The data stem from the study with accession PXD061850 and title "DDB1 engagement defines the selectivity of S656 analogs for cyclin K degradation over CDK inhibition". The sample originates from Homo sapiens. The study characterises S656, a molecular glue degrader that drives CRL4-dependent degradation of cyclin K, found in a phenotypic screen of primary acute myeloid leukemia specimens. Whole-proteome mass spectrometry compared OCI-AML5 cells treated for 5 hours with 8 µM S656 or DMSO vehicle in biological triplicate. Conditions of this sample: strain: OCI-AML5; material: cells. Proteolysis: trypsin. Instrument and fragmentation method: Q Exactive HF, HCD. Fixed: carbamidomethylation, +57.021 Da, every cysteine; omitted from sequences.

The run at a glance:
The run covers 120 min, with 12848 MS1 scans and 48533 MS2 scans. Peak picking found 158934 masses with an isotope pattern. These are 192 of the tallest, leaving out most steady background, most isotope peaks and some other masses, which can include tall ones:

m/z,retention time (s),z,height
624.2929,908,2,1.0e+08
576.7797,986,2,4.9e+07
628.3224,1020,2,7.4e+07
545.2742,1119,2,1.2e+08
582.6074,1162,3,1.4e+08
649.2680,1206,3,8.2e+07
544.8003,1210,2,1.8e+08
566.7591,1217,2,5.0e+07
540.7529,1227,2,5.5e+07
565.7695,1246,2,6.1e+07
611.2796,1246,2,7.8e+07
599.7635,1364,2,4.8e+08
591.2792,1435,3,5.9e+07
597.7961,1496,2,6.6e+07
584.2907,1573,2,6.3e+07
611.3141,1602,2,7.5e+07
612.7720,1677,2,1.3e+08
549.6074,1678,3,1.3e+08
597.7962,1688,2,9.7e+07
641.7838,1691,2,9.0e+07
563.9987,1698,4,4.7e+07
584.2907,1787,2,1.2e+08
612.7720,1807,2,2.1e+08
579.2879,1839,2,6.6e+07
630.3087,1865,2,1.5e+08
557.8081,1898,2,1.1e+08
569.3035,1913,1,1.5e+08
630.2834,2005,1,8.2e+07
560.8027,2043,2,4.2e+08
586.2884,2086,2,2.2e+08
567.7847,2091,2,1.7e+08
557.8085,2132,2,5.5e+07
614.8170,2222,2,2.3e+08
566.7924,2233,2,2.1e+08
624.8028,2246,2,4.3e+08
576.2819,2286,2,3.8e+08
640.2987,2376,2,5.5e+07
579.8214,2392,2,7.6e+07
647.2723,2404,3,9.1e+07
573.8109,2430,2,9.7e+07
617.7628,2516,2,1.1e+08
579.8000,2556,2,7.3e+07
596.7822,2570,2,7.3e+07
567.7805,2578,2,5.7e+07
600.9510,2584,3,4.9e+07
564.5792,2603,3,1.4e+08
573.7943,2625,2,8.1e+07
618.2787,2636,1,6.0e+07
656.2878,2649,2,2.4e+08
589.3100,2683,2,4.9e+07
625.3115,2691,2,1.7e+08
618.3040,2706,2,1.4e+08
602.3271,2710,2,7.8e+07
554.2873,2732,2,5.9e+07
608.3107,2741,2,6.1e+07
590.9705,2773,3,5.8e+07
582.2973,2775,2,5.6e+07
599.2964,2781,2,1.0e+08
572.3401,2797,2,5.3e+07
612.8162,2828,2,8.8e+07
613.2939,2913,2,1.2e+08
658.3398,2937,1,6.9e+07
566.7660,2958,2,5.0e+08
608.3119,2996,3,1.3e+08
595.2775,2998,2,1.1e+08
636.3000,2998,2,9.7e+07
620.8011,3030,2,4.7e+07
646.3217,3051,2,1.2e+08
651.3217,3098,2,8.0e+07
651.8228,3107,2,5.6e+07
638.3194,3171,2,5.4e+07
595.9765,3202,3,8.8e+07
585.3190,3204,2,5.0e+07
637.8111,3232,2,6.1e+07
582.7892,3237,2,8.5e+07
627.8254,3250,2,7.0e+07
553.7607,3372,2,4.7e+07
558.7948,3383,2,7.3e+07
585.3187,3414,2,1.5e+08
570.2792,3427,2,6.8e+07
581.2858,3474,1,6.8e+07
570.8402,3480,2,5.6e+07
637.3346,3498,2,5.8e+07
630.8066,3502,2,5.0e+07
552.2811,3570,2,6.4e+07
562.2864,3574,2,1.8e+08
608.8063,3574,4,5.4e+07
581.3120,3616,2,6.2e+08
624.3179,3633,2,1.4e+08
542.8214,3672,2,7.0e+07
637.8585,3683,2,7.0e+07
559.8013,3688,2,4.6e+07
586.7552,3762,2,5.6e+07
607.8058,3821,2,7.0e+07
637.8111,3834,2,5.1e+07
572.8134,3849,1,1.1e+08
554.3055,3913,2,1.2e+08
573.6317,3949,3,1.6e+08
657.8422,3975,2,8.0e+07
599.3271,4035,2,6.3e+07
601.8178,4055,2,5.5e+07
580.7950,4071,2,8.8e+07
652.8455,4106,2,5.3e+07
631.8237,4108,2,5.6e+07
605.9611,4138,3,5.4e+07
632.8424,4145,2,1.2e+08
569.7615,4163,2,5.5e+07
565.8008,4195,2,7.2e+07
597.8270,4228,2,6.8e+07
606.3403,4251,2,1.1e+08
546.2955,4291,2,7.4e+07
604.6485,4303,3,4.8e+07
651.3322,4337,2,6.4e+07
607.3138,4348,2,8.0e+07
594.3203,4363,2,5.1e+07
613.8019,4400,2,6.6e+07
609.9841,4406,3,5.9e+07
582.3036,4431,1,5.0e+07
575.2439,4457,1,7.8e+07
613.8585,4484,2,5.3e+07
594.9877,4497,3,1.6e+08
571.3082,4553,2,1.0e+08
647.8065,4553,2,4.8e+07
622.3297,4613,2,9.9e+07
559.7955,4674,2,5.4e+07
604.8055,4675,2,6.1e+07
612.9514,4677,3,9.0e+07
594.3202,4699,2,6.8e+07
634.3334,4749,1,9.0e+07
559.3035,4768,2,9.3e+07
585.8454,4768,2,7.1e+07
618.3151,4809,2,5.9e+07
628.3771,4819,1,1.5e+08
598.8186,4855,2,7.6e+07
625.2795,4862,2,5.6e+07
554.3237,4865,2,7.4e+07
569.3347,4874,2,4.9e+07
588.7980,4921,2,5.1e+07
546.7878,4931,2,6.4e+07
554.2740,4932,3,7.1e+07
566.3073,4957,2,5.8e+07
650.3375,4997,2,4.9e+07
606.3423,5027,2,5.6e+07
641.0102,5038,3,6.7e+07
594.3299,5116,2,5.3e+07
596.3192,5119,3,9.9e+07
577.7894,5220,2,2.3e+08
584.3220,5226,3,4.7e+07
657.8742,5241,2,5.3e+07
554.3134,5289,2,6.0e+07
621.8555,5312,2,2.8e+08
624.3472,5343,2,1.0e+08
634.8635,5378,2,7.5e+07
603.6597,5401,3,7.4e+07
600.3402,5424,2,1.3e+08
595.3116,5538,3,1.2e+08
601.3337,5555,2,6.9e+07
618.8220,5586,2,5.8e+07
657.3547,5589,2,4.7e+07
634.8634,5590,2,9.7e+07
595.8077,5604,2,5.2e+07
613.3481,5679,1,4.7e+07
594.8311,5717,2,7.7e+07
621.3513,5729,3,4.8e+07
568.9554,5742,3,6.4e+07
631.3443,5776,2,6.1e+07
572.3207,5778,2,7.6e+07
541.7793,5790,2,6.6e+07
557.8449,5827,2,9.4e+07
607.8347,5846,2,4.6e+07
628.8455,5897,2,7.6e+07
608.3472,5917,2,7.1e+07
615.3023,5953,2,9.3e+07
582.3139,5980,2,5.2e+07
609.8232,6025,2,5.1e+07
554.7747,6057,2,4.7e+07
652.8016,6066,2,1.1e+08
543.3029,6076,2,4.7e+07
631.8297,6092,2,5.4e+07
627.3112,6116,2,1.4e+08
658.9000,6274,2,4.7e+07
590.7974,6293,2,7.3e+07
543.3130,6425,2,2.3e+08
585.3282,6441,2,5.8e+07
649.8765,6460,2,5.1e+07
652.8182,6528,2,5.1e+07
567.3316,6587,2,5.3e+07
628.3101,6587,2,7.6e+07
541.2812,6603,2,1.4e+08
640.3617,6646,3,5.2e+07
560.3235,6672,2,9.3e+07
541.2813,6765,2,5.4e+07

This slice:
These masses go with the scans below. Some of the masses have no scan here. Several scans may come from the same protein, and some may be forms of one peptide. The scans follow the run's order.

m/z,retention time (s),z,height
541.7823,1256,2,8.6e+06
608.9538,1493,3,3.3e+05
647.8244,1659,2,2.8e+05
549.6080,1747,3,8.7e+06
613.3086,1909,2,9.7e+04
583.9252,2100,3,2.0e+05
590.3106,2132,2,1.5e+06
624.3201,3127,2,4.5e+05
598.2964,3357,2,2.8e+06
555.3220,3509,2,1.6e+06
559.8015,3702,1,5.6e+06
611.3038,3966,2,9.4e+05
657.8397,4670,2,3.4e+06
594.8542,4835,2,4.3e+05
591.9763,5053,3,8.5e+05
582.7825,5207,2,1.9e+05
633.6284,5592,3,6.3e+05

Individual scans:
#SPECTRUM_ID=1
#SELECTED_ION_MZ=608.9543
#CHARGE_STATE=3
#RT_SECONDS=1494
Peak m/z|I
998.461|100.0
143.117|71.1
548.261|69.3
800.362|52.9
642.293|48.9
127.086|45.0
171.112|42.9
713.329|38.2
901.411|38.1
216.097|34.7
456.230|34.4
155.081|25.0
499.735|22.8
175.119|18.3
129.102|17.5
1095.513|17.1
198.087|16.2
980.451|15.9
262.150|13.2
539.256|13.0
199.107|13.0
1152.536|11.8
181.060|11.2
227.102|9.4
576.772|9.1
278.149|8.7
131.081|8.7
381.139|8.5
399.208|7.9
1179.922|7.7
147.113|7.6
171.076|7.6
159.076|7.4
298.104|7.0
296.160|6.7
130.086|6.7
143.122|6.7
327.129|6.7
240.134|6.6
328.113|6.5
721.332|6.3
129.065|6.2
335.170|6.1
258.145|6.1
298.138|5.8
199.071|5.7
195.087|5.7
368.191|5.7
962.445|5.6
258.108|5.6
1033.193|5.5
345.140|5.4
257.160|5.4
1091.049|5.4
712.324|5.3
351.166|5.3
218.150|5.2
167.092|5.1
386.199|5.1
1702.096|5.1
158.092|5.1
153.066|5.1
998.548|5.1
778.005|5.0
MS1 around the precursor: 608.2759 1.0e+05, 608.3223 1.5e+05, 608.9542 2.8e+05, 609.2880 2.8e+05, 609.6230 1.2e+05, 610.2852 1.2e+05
Fragment annotation:
175.119  y1 +R
262.150  y2 +S
399.208  y3 +H
456.230  y4 +G
642.293  y6 +GE
713.329  y7 +A
800.362  y8 +S
901.411  y9 +T
998.461  y10 +P
499.735  y10(2+)
1095.513  y11 +P
548.261  y11(2+)
1152.536  y12 +G
576.772  y12(2+)
171.112  b2 +GL
258.145  b3 +S
386.199  b4 +Q
158.092  y1-NH3
980.451  y10-H2O
539.256  y11-H2O(2+)
240.134  b3-H2O
368.191  b4-H2O
712.324  b8-H2O
143.117  a2
127.086  internal GP-CO
129.065  internal AG
131.081  internal GT-CO
155.081  internal GP
159.076  internal GT
167.092  internal GH-CO
195.087  internal GH
198.087  internal SQ-H2O
199.107  internal PT
216.097  internal SQ
258.108  internal QE
278.149  internal PPT-H2O
296.160  internal PPT
327.129  internal SQE-H2O
345.140  internal SQE
Top hit: GLSQEGTGPPTSAGEGHSR
Estimated confidence: 0.99
Runners-up: -
Source protein: E3 ubiquitin-protein ligase RNF213 (RNF213, Q63HN8)

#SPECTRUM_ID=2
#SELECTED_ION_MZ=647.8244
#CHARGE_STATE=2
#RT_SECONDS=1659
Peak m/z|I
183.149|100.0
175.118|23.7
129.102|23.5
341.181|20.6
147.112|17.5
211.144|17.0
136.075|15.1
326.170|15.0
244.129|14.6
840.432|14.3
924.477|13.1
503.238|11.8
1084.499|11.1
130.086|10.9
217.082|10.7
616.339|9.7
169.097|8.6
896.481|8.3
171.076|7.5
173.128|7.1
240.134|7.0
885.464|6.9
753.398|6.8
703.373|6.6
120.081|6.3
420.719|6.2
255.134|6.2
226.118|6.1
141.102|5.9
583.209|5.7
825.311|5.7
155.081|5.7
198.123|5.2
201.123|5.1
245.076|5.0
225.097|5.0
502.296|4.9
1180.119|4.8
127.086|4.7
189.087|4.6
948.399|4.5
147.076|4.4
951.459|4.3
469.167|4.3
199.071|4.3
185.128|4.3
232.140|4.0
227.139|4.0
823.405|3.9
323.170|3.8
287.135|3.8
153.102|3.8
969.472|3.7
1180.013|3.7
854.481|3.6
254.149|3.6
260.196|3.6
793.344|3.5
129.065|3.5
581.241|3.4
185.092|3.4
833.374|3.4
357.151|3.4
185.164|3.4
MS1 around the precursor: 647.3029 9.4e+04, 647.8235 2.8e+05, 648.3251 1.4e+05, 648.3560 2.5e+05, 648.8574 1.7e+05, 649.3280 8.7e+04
Fragment annotation:
147.112  y1 +K
260.196  y2 +L
502.296  y4 +QN
616.339  y5 +N
753.398  y6 +H
840.432  y7 +S
420.719  y7(2+)
969.472  y8 +E
1084.499  y9 +D
211.144  b2 +[Delta:H(2)C(2)]-AL
326.170  b3 +D
793.344  b7
129.102  y1-H2O
130.086  y1-NH3
823.405  y7-NH3
951.459  y8-H2O
183.149  a2
189.087  internal ES-CO
199.071  internal ES-H2O
217.082  internal ES
225.097  internal SH
245.076  internal DE
357.151  internal NQN
469.167  internal DESH
Top hit: [Delta:H(2)C(2)]-ALDESHNQNLK
Estimated confidence: 0.85
Runners-up: -
Source protein: Serine/threonine-protein kinase 10 (STK10, O94804)

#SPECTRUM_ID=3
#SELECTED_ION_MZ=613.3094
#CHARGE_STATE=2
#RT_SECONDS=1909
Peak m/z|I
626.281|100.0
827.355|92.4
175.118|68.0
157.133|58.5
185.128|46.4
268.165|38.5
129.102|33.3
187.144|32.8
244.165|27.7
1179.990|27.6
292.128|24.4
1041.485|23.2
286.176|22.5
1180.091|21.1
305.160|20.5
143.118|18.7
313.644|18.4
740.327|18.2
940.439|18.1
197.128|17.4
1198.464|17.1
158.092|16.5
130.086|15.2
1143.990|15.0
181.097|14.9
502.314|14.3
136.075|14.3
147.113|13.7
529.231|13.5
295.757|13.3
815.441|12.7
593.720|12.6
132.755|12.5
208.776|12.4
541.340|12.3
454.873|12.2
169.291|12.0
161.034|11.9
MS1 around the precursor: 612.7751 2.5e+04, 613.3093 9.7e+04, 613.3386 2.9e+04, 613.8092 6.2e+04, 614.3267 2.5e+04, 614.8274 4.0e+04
Fragment annotation:
175.118  y1 +R
529.231  y4 +HGC
626.281  y5 +P
313.644  y5(2+)
740.327  y6 +N
827.355  y7 +S
940.439  y8 +I
1041.485  y9 +T
185.128  b2 +AL
286.176  b3 +T
158.092  y1-NH3
268.165  b3-H2O
157.133  a2
Top hit: ALTISNPHGCR
Estimated confidence: 0.99
Runners-up: -
Source protein: Interferon regulatory factor 5 (IRF5, Q13568)

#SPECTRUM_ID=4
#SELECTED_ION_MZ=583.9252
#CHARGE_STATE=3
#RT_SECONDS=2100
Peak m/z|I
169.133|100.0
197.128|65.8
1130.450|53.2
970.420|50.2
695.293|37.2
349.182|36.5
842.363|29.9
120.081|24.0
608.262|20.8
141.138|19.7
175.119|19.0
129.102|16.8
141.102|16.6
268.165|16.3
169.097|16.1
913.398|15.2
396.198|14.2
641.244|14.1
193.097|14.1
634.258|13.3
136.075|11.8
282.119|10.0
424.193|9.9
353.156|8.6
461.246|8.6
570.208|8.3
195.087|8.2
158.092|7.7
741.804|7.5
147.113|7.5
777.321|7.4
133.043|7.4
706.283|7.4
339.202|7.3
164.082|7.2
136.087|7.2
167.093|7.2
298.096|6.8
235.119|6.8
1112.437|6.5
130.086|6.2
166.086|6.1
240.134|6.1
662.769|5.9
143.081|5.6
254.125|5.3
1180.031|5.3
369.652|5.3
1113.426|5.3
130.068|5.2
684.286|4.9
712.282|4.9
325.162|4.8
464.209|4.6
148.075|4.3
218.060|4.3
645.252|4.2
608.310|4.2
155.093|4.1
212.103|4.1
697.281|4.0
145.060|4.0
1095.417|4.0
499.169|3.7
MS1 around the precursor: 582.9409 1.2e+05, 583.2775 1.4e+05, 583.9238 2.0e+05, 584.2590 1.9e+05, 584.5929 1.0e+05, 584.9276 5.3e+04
Fragment annotation:
175.119  y1 +R
349.182  y3 +SS
464.209  y4 +D
608.262  y6 +GS
695.293  y7 +S
842.363  y8 +F
913.398  y9 +A
970.420  y10 +G
1130.450  y11 +C
634.258  y12(2+) +H
662.769  y13(2+) +G
706.283  y14(2+) +S
741.804  y15(2+) +A
777.321  y16(2+) +A
197.128  b2 +[Delta:H(2)C(2)]-VA
268.165  b3 +A
339.202  b4 +A
158.092  y1-NH3
1112.437  y11-H2O
1113.426  y11-NH3
697.281  y14-H2O(2+)
169.133  a2
143.081  internal AA
145.060  internal SG
167.093  internal GH-CO
195.087  internal GH
218.060  internal CG
282.119  internal SGH
298.096  internal HC
353.156  internal ASGH
120.081  F immonium
133.043  C(cam) immonium
Top hit: [Delta:H(2)C(2)]-VAAASGHCGAFSGSDSSR
Estimated confidence: 0.85
Runners-up: -
Source protein: Constitutive coactivator of PPAR-gamma-like protein 1 (FAM120A, Q9NZB2)

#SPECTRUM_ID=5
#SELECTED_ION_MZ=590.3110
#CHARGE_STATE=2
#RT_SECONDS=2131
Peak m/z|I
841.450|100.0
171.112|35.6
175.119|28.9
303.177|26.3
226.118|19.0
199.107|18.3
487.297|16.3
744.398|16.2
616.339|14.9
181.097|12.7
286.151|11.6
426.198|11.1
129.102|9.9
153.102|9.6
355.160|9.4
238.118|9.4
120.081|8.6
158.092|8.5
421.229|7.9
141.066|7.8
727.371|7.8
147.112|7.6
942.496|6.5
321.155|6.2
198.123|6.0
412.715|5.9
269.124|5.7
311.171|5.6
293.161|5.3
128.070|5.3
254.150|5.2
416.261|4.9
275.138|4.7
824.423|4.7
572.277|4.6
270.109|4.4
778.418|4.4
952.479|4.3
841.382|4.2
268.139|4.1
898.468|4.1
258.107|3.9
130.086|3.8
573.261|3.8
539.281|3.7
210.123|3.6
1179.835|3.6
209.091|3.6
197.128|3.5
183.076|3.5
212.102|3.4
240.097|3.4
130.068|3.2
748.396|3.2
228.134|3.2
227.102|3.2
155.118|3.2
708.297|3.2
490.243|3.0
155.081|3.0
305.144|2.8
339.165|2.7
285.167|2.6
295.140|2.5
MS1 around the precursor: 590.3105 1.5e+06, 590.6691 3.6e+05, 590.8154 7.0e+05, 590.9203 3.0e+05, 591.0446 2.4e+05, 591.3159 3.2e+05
Fragment annotation:
175.119  y1 +R
303.177  y2 +Q
416.261  y3 +I
487.297  y4 +A
616.339  y5 +E
744.398  y6 +Q
841.450  y7 +P
421.229  y7(2+)
942.496  y8 +T
141.066  b2 +[Delta:H(2)C(2)]-GG
238.118  b3 +P
339.165  b4 +T
158.092  y1-NH3
285.167  y2-H2O
286.151  y2-NH3
727.371  y6-NH3
824.423  y7-NH3
412.715  y7-NH3(2+)
321.155  b4-H2O
210.123  a3
311.171  a4
155.081  internal GP
171.112  internal PT-CO
181.097  internal PT-H2O
198.123  internal PQ-CO
199.107  internal PT
226.118  internal PQ
240.097  internal QE-H2O
258.107  internal QE
355.160  internal PQE
426.198  internal PQEA
539.281  internal PQEAI
Top hit: [Delta:H(2)C(2)]-GGPTPQEAIQR
Estimated confidence: 0.85
Runners-up: -
Source protein: Charged multivesicular body protein 4b (CHMP4B, Q9H444)

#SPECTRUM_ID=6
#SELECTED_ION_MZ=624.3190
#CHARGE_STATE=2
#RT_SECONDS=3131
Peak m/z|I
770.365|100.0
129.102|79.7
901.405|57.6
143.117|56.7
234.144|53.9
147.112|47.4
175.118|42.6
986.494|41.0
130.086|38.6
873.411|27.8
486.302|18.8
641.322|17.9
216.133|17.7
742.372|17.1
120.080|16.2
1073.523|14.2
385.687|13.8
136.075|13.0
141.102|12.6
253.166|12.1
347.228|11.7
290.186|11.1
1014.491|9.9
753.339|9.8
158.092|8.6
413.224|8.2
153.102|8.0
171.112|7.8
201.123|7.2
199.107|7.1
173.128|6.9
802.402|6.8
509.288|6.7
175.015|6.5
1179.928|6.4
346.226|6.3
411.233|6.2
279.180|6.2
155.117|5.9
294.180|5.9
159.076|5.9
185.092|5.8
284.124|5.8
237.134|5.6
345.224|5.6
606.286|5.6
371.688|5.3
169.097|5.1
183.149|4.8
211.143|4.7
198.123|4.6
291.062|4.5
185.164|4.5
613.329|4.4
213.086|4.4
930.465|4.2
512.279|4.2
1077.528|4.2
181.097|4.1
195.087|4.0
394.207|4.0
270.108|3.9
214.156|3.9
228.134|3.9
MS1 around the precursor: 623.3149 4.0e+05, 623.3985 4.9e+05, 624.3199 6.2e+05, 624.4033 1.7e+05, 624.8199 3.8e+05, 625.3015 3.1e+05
Fragment annotation:
147.112  y1 +K
234.144  y2 +S
347.228  y3 +L
411.233  b3 +[Delta:H(2)C(2)]-LRD
512.279  b4 +T
641.322  b5 +E
770.365  b6 +E
385.687  b6(2+)
901.405  b7 +M
1014.491  b8 +L
129.102  y1-H2O
130.086  y1-NH3
216.133  y2-H2O
279.180  b2-NH3
394.207  b3-NH3
753.339  b6-NH3
613.329  a5
742.372  a6
873.411  a7
986.494  a8
173.128  internal LS-CO
201.123  internal LS
Top hit: [Delta:H(2)C(2)]-LRDTEEMLSK
Estimated confidence: 0.85
Runners-up: -
Source protein: Charged multivesicular body protein 4b (CHMP4B, Q9H444)

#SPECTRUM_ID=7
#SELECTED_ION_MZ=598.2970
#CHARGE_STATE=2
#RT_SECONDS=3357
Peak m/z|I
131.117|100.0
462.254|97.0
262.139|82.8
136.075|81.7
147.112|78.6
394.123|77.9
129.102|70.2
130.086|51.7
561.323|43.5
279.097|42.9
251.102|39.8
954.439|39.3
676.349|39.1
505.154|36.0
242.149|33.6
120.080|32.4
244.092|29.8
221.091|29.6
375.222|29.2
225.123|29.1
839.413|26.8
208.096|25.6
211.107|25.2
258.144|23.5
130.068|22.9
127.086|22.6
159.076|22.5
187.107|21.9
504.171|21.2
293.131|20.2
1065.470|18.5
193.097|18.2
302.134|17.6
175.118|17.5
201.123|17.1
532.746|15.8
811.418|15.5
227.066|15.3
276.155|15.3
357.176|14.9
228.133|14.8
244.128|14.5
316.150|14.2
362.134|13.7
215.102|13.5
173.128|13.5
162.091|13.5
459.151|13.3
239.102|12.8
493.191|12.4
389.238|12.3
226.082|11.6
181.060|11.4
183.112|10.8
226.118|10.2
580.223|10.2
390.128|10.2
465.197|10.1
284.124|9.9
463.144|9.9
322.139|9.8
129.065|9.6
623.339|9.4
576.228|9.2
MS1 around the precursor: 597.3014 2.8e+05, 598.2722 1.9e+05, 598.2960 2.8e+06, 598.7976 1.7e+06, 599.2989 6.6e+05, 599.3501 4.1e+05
Fragment annotation:
147.112  y1 +K
262.139  y2 +D
375.222  y3 +L
462.254  y4 +S
561.323  y5 +V
676.349  y6 +D
839.413  y7 +Y
954.439  y8 +D
242.149  b2 +IQ
357.176  b3 +D
129.102  y1-H2O
130.086  y1-NH3
244.128  y2-H2O
1065.470  y9-NH3
532.746  y9-H2O(2+)
225.123  b2-NH3
284.124  internal DVS-H2O
302.134  internal DVS
316.150  internal SLD
394.123  internal DYD
465.197  internal YDVS
493.191  internal DYDV
136.075  Y immonium
Top hit: IQDYDVSLDK
Estimated confidence: 0.99
Runners-up: -
Source protein: Ubiquitin carboxyl-terminal hydrolase 7 (USP7, Q93009)

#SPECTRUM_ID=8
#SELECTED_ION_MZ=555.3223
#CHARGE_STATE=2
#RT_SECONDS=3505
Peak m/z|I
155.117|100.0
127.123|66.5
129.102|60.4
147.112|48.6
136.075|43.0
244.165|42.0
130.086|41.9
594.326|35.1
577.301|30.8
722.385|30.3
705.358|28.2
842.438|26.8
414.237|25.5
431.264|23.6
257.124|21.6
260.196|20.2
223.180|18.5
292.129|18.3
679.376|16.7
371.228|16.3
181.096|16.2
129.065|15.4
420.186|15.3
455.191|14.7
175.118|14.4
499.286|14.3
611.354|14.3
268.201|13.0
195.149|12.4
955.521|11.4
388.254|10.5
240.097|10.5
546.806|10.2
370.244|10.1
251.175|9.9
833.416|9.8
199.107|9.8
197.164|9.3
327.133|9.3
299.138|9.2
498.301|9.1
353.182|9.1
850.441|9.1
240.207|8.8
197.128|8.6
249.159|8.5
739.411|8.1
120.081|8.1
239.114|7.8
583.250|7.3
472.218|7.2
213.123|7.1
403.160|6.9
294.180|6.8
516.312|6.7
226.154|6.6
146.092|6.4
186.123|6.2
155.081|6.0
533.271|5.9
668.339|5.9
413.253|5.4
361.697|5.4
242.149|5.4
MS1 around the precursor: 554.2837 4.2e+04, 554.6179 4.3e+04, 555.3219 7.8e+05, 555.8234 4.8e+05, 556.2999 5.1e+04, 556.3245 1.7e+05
Fragment annotation:
147.112  y1 +K
260.196  y2 +L
388.254  y3 +Q
516.312  y4 +Q
679.376  y5 +Y
842.438  y6 +Y
955.521  y7 +L
155.117  b1 +[Delta:H(2)C(2)]-K
268.201  b2 +L
431.264  b3 +Y
594.326  b4 +Y
722.385  b5 +Q
361.697  b5(2+)
850.441  b6 +Q
129.102  y1-H2O
130.086  y1-NH3
370.244  y3-H2O
371.228  y3-NH3
498.301  y4-H2O
499.286  y4-NH3
251.175  b2-NH3
413.253  b3-H2O
414.237  b3-NH3
577.301  b4-NH3
705.358  b5-NH3
353.182  b5-NH3(2+)
833.416  b6-NH3
127.123  a1
240.207  a2
546.806  prec-NH3(2+)
242.149  internal QL
257.124  internal QQ
292.129  internal YQ
299.138  internal YY-CO
327.133  internal YY
420.186  internal YQQ
455.191  internal YYQ
533.271  internal YQQL
583.250  internal YYQQ
136.075  Y immonium
Top hit: [Delta:H(2)C(2)]-KLYYQQLK
Estimated confidence: 0.90
Runners-up: -
Source protein: Ubiquitin carboxyl-terminal hydrolase 7 (USP7, Q93009)

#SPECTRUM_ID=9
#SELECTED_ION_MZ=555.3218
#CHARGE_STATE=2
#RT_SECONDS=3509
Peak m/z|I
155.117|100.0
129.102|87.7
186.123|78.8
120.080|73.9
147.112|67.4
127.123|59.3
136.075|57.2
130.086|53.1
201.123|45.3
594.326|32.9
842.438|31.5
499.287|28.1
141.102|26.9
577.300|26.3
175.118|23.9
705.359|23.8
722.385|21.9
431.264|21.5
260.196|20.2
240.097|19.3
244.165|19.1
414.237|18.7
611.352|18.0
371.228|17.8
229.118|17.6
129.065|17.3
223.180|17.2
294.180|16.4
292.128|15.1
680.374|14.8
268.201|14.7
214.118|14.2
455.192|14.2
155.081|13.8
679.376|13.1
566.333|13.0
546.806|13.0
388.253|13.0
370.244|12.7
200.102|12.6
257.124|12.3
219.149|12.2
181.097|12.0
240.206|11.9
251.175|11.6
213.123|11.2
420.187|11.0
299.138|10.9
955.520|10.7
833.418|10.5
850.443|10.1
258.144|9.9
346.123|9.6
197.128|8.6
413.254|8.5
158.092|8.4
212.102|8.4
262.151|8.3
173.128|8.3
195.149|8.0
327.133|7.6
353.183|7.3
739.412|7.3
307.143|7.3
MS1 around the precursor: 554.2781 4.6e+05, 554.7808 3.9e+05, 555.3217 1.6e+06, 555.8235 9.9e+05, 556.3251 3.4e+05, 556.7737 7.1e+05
The same precursor as scan 8 and at about the same time. Shared peaks include scan 8's b5, b6, y1, y2, y3, y5, y6 and y7.
Fragment annotation:
147.112  y1 +K
260.196  y2 +L
388.253  y3 +Q
679.376  y5 +YQ
842.438  y6 +Y
955.520  y7 +L
155.117  b1 +[Delta:H(2)C(2)]-K
268.201  b2 +L
431.264  b3 +Y
594.326  b4 +Y
722.385  b5 +Q
850.443  b6 +Q
129.102  y1-H2O
130.086  y1-NH3
370.244  y3-H2O
371.228  y3-NH3
499.287  y4-NH3
251.175  b2-NH3
413.254  b3-H2O
414.237  b3-NH3
577.300  b4-NH3
705.359  b5-NH3
353.183  b5-NH3(2+)
833.418  b6-NH3
127.123  a1
240.206  a2
566.333  a4
546.806  prec-NH3(2+)
257.124  internal QQ
292.128  internal YQ
299.138  internal YY-CO
327.133  internal YY
420.187  internal YQQ
455.192  internal YYQ
136.075  Y immonium
Top hit: [Delta:H(2)C(2)]-KLYYQQLK
Estimated confidence: 0.90
Runners-up: -
Source protein: Ubiquitin carboxyl-terminal hydrolase 7 (USP7, Q93009)

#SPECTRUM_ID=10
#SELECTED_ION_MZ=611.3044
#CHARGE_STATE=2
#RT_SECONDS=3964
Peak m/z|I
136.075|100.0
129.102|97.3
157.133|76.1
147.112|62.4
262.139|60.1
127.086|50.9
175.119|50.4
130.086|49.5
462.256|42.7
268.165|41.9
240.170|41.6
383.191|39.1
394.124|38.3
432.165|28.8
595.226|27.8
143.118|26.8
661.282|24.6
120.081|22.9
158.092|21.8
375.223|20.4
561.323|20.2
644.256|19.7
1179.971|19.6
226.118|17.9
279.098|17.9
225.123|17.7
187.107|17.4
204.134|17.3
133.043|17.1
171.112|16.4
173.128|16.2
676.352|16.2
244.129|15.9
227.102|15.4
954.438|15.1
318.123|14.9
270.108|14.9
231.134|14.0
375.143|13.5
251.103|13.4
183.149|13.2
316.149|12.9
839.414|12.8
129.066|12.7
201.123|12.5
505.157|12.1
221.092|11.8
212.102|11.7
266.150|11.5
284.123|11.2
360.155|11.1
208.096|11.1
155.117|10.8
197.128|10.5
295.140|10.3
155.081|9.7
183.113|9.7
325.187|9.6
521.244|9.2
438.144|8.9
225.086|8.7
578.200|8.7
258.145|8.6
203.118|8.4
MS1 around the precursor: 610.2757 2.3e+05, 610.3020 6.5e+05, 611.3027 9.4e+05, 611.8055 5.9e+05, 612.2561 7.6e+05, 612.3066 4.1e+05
Against scan 7, the neutral mass is about 26.01 Da heavier. The peaks in common include that scan's y1, y2, y3, y4, y5, y6, y7 and y8. Shifted by that mass: that scan's b2 to 268.165, b3 to 383.191.
Fragment annotation:
147.112  y1 +K
262.139  y2 +D
375.223  y3 +L
462.256  y4 +S
561.323  y5 +V
676.352  y6 +D
839.414  y7 +Y
954.438  y8 +D
268.165  b2 +[Delta:H(2)C(2)]-IQ
383.191  b3 +D
661.282  b5 +YD
129.102  y1-H2O
130.086  y1-NH3
244.129  y2-H2O
644.256  b5-NH3
240.170  a2
316.149  internal SLD
394.124  internal DYD
136.075  Y immonium
Top hit: [Delta:H(2)C(2)]-IQDYDVSLDK
Estimated confidence: 0.90
Runners-up: -
Source protein: Ubiquitin carboxyl-terminal hydrolase 7 (USP7, Q93009)

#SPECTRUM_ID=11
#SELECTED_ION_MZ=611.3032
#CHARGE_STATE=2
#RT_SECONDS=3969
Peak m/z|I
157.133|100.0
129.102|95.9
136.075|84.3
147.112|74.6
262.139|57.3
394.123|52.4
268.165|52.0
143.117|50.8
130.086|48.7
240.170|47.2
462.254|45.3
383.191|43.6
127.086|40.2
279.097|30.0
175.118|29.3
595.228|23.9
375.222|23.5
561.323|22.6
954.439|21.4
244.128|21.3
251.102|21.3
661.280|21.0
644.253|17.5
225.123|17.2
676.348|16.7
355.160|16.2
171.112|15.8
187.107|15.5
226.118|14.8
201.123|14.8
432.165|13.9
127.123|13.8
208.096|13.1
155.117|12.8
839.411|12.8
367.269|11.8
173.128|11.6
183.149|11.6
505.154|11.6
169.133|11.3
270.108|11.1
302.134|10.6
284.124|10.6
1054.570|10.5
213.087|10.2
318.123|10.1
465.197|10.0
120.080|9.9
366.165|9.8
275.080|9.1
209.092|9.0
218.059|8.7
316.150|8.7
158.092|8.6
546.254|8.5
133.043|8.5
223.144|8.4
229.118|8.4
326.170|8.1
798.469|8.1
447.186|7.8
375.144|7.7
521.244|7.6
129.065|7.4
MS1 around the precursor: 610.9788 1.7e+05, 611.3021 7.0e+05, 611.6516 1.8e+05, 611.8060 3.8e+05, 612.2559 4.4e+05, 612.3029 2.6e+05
The same precursor as scan 10 and at about the same time. Recurring here: scan 10's y1, y2, y3, y4, y5, y6, y7 and y8.
Fragment annotation:
147.112  y1 +K
262.139  y2 +D
375.222  y3 +L
462.254  y4 +S
561.323  y5 +V
676.348  y6 +D
839.411  y7 +Y
954.439  y8 +D
268.165  b2 +[Delta:H(2)C(2)]-IQ
383.191  b3 +D
546.254  b4 +Y
661.280  b5 +D
129.102  y1-H2O
130.086  y1-NH3
244.128  y2-H2O
366.165  b3-NH3
644.253  b5-NH3
240.170  a2
173.128  internal SL-CO
187.107  internal VS
201.123  internal SL
229.118  internal LD
251.102  internal DY-CO
279.097  internal DY
284.124  internal DVS-H2O
302.134  internal DVS
316.150  internal SLD
394.123  internal DYD
465.197  internal YDVS
136.075  Y immonium
Top hit: [Delta:H(2)C(2)]-IQDYDVSLDK
Estimated confidence: 0.90
Runners-up: -
Source protein: Ubiquitin carboxyl-terminal hydrolase 7 (USP7, Q93009)

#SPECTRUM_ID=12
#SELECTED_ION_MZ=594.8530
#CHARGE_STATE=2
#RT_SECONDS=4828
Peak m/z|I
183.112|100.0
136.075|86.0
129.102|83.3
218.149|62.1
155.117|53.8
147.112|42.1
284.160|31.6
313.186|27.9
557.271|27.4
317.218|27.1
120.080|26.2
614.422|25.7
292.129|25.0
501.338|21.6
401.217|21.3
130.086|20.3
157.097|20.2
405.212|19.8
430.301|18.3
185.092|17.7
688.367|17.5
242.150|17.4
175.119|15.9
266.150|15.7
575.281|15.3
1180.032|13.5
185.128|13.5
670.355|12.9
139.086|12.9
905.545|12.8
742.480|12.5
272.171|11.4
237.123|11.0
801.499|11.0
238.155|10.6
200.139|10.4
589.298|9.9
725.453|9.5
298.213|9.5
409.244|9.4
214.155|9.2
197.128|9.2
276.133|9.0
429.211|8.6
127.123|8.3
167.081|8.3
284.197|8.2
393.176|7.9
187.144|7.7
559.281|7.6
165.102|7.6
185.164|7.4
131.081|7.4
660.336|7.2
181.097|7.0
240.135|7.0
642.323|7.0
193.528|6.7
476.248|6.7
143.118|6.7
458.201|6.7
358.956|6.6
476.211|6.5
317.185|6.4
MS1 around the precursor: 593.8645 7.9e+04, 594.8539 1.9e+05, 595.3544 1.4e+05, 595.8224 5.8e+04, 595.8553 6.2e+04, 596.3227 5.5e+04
Fragment annotation:
147.112  y1 +K
218.149  y2 +A
317.218  y3 +V
430.301  y4 +I
501.338  y5 +A
614.422  y6 +L
742.480  y7 +Q
905.545  y8 +Y
183.112  b2 +[Delta:H(2)C(2)]-VG
284.160  b3 +T
575.281  b5 +YQ
688.367  b6 +L
129.102  y1-H2O
130.086  y1-NH3
200.139  y2-H2O
725.453  y7-NH3
165.102  b2-H2O
266.150  b3-H2O
429.211  b4-H2O
557.271  b5-H2O
670.355  b6-H2O
155.117  a2
185.128  internal LA
214.155  internal QL-CO
242.150  internal QL
284.197  internal AIV
292.129  internal YQ
298.213  internal LAI
313.186  internal QLA
393.176  internal TYQ
405.212  internal YQL
476.248  internal YQLA
136.075  Y immonium
Top hit: [Delta:H(2)C(2)]-VGTYQLAIVAK
Estimated confidence: 0.90
Runners-up: -
Source protein: Methylthioribose-1-phosphate isomerase (MRI1, Q9BV20)

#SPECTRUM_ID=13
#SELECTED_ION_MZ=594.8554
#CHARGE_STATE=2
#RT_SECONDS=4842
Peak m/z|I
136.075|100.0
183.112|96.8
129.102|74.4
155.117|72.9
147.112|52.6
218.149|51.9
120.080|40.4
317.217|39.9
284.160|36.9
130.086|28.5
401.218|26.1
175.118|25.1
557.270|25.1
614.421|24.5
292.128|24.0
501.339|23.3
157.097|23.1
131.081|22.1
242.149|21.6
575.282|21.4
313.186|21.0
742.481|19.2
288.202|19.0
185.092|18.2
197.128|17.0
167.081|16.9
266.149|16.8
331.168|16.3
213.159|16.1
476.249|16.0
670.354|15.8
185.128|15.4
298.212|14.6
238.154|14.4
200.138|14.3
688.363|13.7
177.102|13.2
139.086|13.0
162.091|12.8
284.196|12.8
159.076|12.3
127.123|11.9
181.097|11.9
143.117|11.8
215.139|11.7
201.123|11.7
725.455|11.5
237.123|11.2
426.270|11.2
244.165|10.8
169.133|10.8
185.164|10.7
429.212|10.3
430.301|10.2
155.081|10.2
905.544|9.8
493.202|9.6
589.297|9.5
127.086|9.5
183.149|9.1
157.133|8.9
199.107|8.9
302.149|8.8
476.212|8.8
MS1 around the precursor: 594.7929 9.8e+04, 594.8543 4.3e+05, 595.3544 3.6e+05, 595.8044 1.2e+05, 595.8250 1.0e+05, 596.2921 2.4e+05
The same precursor as scan 12 and at about the same time. Recurring here: scan 12's y1, y2, y3, y4, y5, y6, y7 and y8.
Fragment annotation:
147.112  y1 +K
218.149  y2 +A
317.217  y3 +V
430.301  y4 +I
501.339  y5 +A
614.421  y6 +L
742.481  y7 +Q
905.544  y8 +Y
183.112  b2 +[Delta:H(2)C(2)]-VG
284.160  b3 +T
575.282  b5 +YQ
688.363  b6 +L
129.102  y1-H2O
130.086  y1-NH3
200.138  y2-H2O
201.123  y2-NH3
725.455  y7-NH3
266.149  b3-H2O
429.212  b4-H2O
557.270  b5-H2O
670.354  b6-H2O
155.117  a2
131.081  internal GT-CO
157.133  internal LA-CO
159.076  internal GT
185.128  internal LA
185.164  internal IV-CO
213.159  internal IV
242.149  internal QL
284.196  internal AIV
292.128  internal YQ
298.212  internal LAI
313.186  internal QLA
426.270  internal QLAI
476.249  internal YQLA
136.075  Y immonium
Top hit: [Delta:H(2)C(2)]-VGTYQLAIVAK
Estimated confidence: 0.90
Runners-up: -
Source protein: Methylthioribose-1-phosphate isomerase (MRI1, Q9BV20)

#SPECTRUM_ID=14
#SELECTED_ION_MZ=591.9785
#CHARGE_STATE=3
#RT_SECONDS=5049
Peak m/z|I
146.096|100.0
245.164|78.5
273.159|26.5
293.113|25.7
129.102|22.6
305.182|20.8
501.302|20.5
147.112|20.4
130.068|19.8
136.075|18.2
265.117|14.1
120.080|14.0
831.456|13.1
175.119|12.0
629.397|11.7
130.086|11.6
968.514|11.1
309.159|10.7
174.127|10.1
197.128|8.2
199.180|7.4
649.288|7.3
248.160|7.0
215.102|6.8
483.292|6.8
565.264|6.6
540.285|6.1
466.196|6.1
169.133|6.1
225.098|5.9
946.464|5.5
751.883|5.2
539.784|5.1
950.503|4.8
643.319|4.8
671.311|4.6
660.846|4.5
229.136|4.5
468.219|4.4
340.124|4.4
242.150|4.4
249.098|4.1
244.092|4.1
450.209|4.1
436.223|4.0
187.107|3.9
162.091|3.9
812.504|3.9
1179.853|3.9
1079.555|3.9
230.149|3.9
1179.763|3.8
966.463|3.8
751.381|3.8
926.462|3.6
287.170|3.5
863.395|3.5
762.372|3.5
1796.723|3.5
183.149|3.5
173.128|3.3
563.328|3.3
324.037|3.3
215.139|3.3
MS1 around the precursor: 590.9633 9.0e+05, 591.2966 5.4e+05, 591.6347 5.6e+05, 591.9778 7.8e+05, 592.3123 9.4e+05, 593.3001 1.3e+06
Fragment annotation:
147.112  y1 +K
248.160  y2 +T
305.182  y3 +G
501.302  y5 +PV
629.397  y6 +K
831.456  y8 +SD
968.514  y9 +H
751.381  y13(2+)
273.159  b2 +[Delta:H(2)C(2)]-VF
436.223  b3 +Y
565.264  b4 +E
129.102  y1-H2O
130.086  y1-NH3
230.149  y2-H2O
287.170  y3-H2O
483.292  y5-H2O
242.150  y5-H2O(2+)
950.503  y9-H2O
1079.555  y10-NH3
539.784  y10-H2O(2+)
660.846  y12-H2O(2+)
245.164  a2
169.133  internal PV-CO
197.128  internal PV
225.098  internal HS
265.117  internal YE-CO
293.113  internal YE
340.124  internal HSD
468.219  internal HSDK
120.080  F immonium
136.075  Y immonium
540.285  y10-H2O(2+) iso1
751.883  y13(2+) iso1
Top hit: [Delta:H(2)C(2)]-VFYELQHSDKPVGTK
Estimated confidence: 0.90
Runners-up: -
Source protein: Ubiquitin carboxyl-terminal hydrolase 7 (USP7, Q93009)

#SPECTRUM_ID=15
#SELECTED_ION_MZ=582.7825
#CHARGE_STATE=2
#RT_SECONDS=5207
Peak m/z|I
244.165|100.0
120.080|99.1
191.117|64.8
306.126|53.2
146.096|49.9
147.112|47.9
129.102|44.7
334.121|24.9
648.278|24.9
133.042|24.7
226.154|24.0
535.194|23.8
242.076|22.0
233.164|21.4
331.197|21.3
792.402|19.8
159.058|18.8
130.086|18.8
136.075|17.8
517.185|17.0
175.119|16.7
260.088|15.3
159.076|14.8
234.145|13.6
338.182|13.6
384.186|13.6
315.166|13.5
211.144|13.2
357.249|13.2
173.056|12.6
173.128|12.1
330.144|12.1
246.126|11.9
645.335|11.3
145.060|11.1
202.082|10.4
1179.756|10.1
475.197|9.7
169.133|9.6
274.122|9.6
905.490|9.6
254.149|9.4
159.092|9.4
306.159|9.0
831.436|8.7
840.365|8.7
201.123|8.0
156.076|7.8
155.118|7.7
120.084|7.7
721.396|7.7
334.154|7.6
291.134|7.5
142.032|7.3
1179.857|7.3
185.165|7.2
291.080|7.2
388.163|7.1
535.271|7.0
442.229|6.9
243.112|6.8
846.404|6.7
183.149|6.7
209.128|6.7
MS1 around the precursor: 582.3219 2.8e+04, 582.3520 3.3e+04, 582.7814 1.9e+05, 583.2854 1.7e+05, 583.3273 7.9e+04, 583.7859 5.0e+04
Fragment annotation:
147.112  y1 +K
244.165  y2 +P
357.249  y3 +L
831.436  y7
334.121  b2 +[Delta:H(2)C(2)]-FC
535.194  b4 +SN
648.278  b5 +L
129.102  y1-H2O
130.086  y1-NH3
226.154  y2-H2O
517.185  b4-H2O
146.096  a1
306.126  a2
183.149  internal LP-CO
202.082  internal SN
211.144  internal LP
246.126  internal LC-CO
274.122  internal LC
315.166  internal SNL
388.163  internal NLC
475.197  internal CSNL
120.080  F immonium
133.042  C(cam) immonium
Top hit: [Delta:H(2)C(2)]-FCSNLCLPK
Estimated confidence: 0.90
Runners-up: -
Source protein: Transcription initiation factor IIB (GTF2B, Q00403)
Looks chimeric with: DGSLFWQSPK/2 at m/z 582.79, with b2 173.056, b3 260.088, y3 331.197, y5 645.335, y6 792.402, y7 905.490

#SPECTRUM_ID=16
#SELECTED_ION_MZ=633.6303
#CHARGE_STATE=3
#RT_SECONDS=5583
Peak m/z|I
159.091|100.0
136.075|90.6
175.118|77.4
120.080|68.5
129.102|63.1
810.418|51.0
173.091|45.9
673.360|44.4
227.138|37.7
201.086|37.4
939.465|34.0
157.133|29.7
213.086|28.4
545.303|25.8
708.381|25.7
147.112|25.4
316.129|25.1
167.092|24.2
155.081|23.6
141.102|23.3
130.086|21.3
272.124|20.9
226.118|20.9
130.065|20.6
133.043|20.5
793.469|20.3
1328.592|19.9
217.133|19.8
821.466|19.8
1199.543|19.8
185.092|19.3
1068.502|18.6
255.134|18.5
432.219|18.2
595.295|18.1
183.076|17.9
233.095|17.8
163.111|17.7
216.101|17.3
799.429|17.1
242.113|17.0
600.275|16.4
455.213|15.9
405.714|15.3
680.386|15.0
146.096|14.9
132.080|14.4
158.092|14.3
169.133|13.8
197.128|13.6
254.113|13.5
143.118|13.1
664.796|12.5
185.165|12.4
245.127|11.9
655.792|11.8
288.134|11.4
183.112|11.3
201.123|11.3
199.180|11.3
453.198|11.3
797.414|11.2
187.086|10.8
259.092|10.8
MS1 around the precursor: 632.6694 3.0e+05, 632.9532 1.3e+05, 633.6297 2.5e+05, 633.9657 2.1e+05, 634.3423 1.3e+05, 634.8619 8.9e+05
Fragment annotation:
175.118  y1 +R
432.219  y3 +QE
545.303  y4 +L
673.360  y5 +Q
810.418  y6 +H
405.714  y6(2+)
939.465  y7 +E
1068.502  y8 +E
1199.543  y9 +M
600.275  y9(2+)
1328.592  y10 +E
664.796  y10(2+)
201.086  b2 +EA
272.124  b3 +A
158.092  y1-NH3
655.792  y10-H2O(2+)
183.076  b2-H2O
254.113  b3-H2O
173.091  a2
159.091  W immonium
Top hit: EAALWEMEEHQLQER
Estimated confidence: 0.99
Runners-up: -
Source protein: Serine/threonine-protein kinase 10 (STK10, O94804)

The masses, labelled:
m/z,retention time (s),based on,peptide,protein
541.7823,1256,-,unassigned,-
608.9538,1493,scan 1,GLSQEGTGPPTSAGEGHSR,RNF213
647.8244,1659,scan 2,[Delta:H(2)C(2)]-ALDESHNQNLK,STK10
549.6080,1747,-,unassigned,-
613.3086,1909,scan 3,ALTISNPHGCR,IRF5
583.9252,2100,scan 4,[Delta:H(2)C(2)]-VAAASGHCGAFSGSDSSR,FAM120A
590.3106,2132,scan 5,[Delta:H(2)C(2)]-GGPTPQEAIQR,CHMP4B
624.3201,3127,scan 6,[Delta:H(2)C(2)]-LRDTEEMLSK,CHMP4B
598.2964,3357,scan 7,IQDYDVSLDK,USP7
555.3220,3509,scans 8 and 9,[Delta:H(2)C(2)]-KLYYQQLK,USP7
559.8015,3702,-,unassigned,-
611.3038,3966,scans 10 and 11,[Delta:H(2)C(2)]-IQDYDVSLDK,USP7
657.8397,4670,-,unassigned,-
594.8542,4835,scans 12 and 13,[Delta:H(2)C(2)]-VGTYQLAIVAK,MRI1
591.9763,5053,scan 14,[Delta:H(2)C(2)]-VFYELQHSDKPVGTK,USP7
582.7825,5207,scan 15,[Delta:H(2)C(2)]-FCSNLCLPK,GTF2B
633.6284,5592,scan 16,EAALWEMEEHQLQER,STK10

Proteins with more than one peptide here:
- Scans 2 and 16: 2 peptides of Serine/threonine-protein kinase 10 (STK10, O94804). These scans cover residues 740-754 and 901-911 of its 968 residues.
- Scans 5 and 6: 2 peptides of Charged multivesicular body protein 4b (CHMP4B, Q9H444). These scans cover residues 18-38 of its 224 residues.
- Scans 7, 8, 9, 10, 11 and 14: 3 peptides of Ubiquitin carboxyl-terminal hydrolase 7 (USP7, Q93009). These scans cover residues 263-277, 746-755 and 875-882 of its 1102 residues.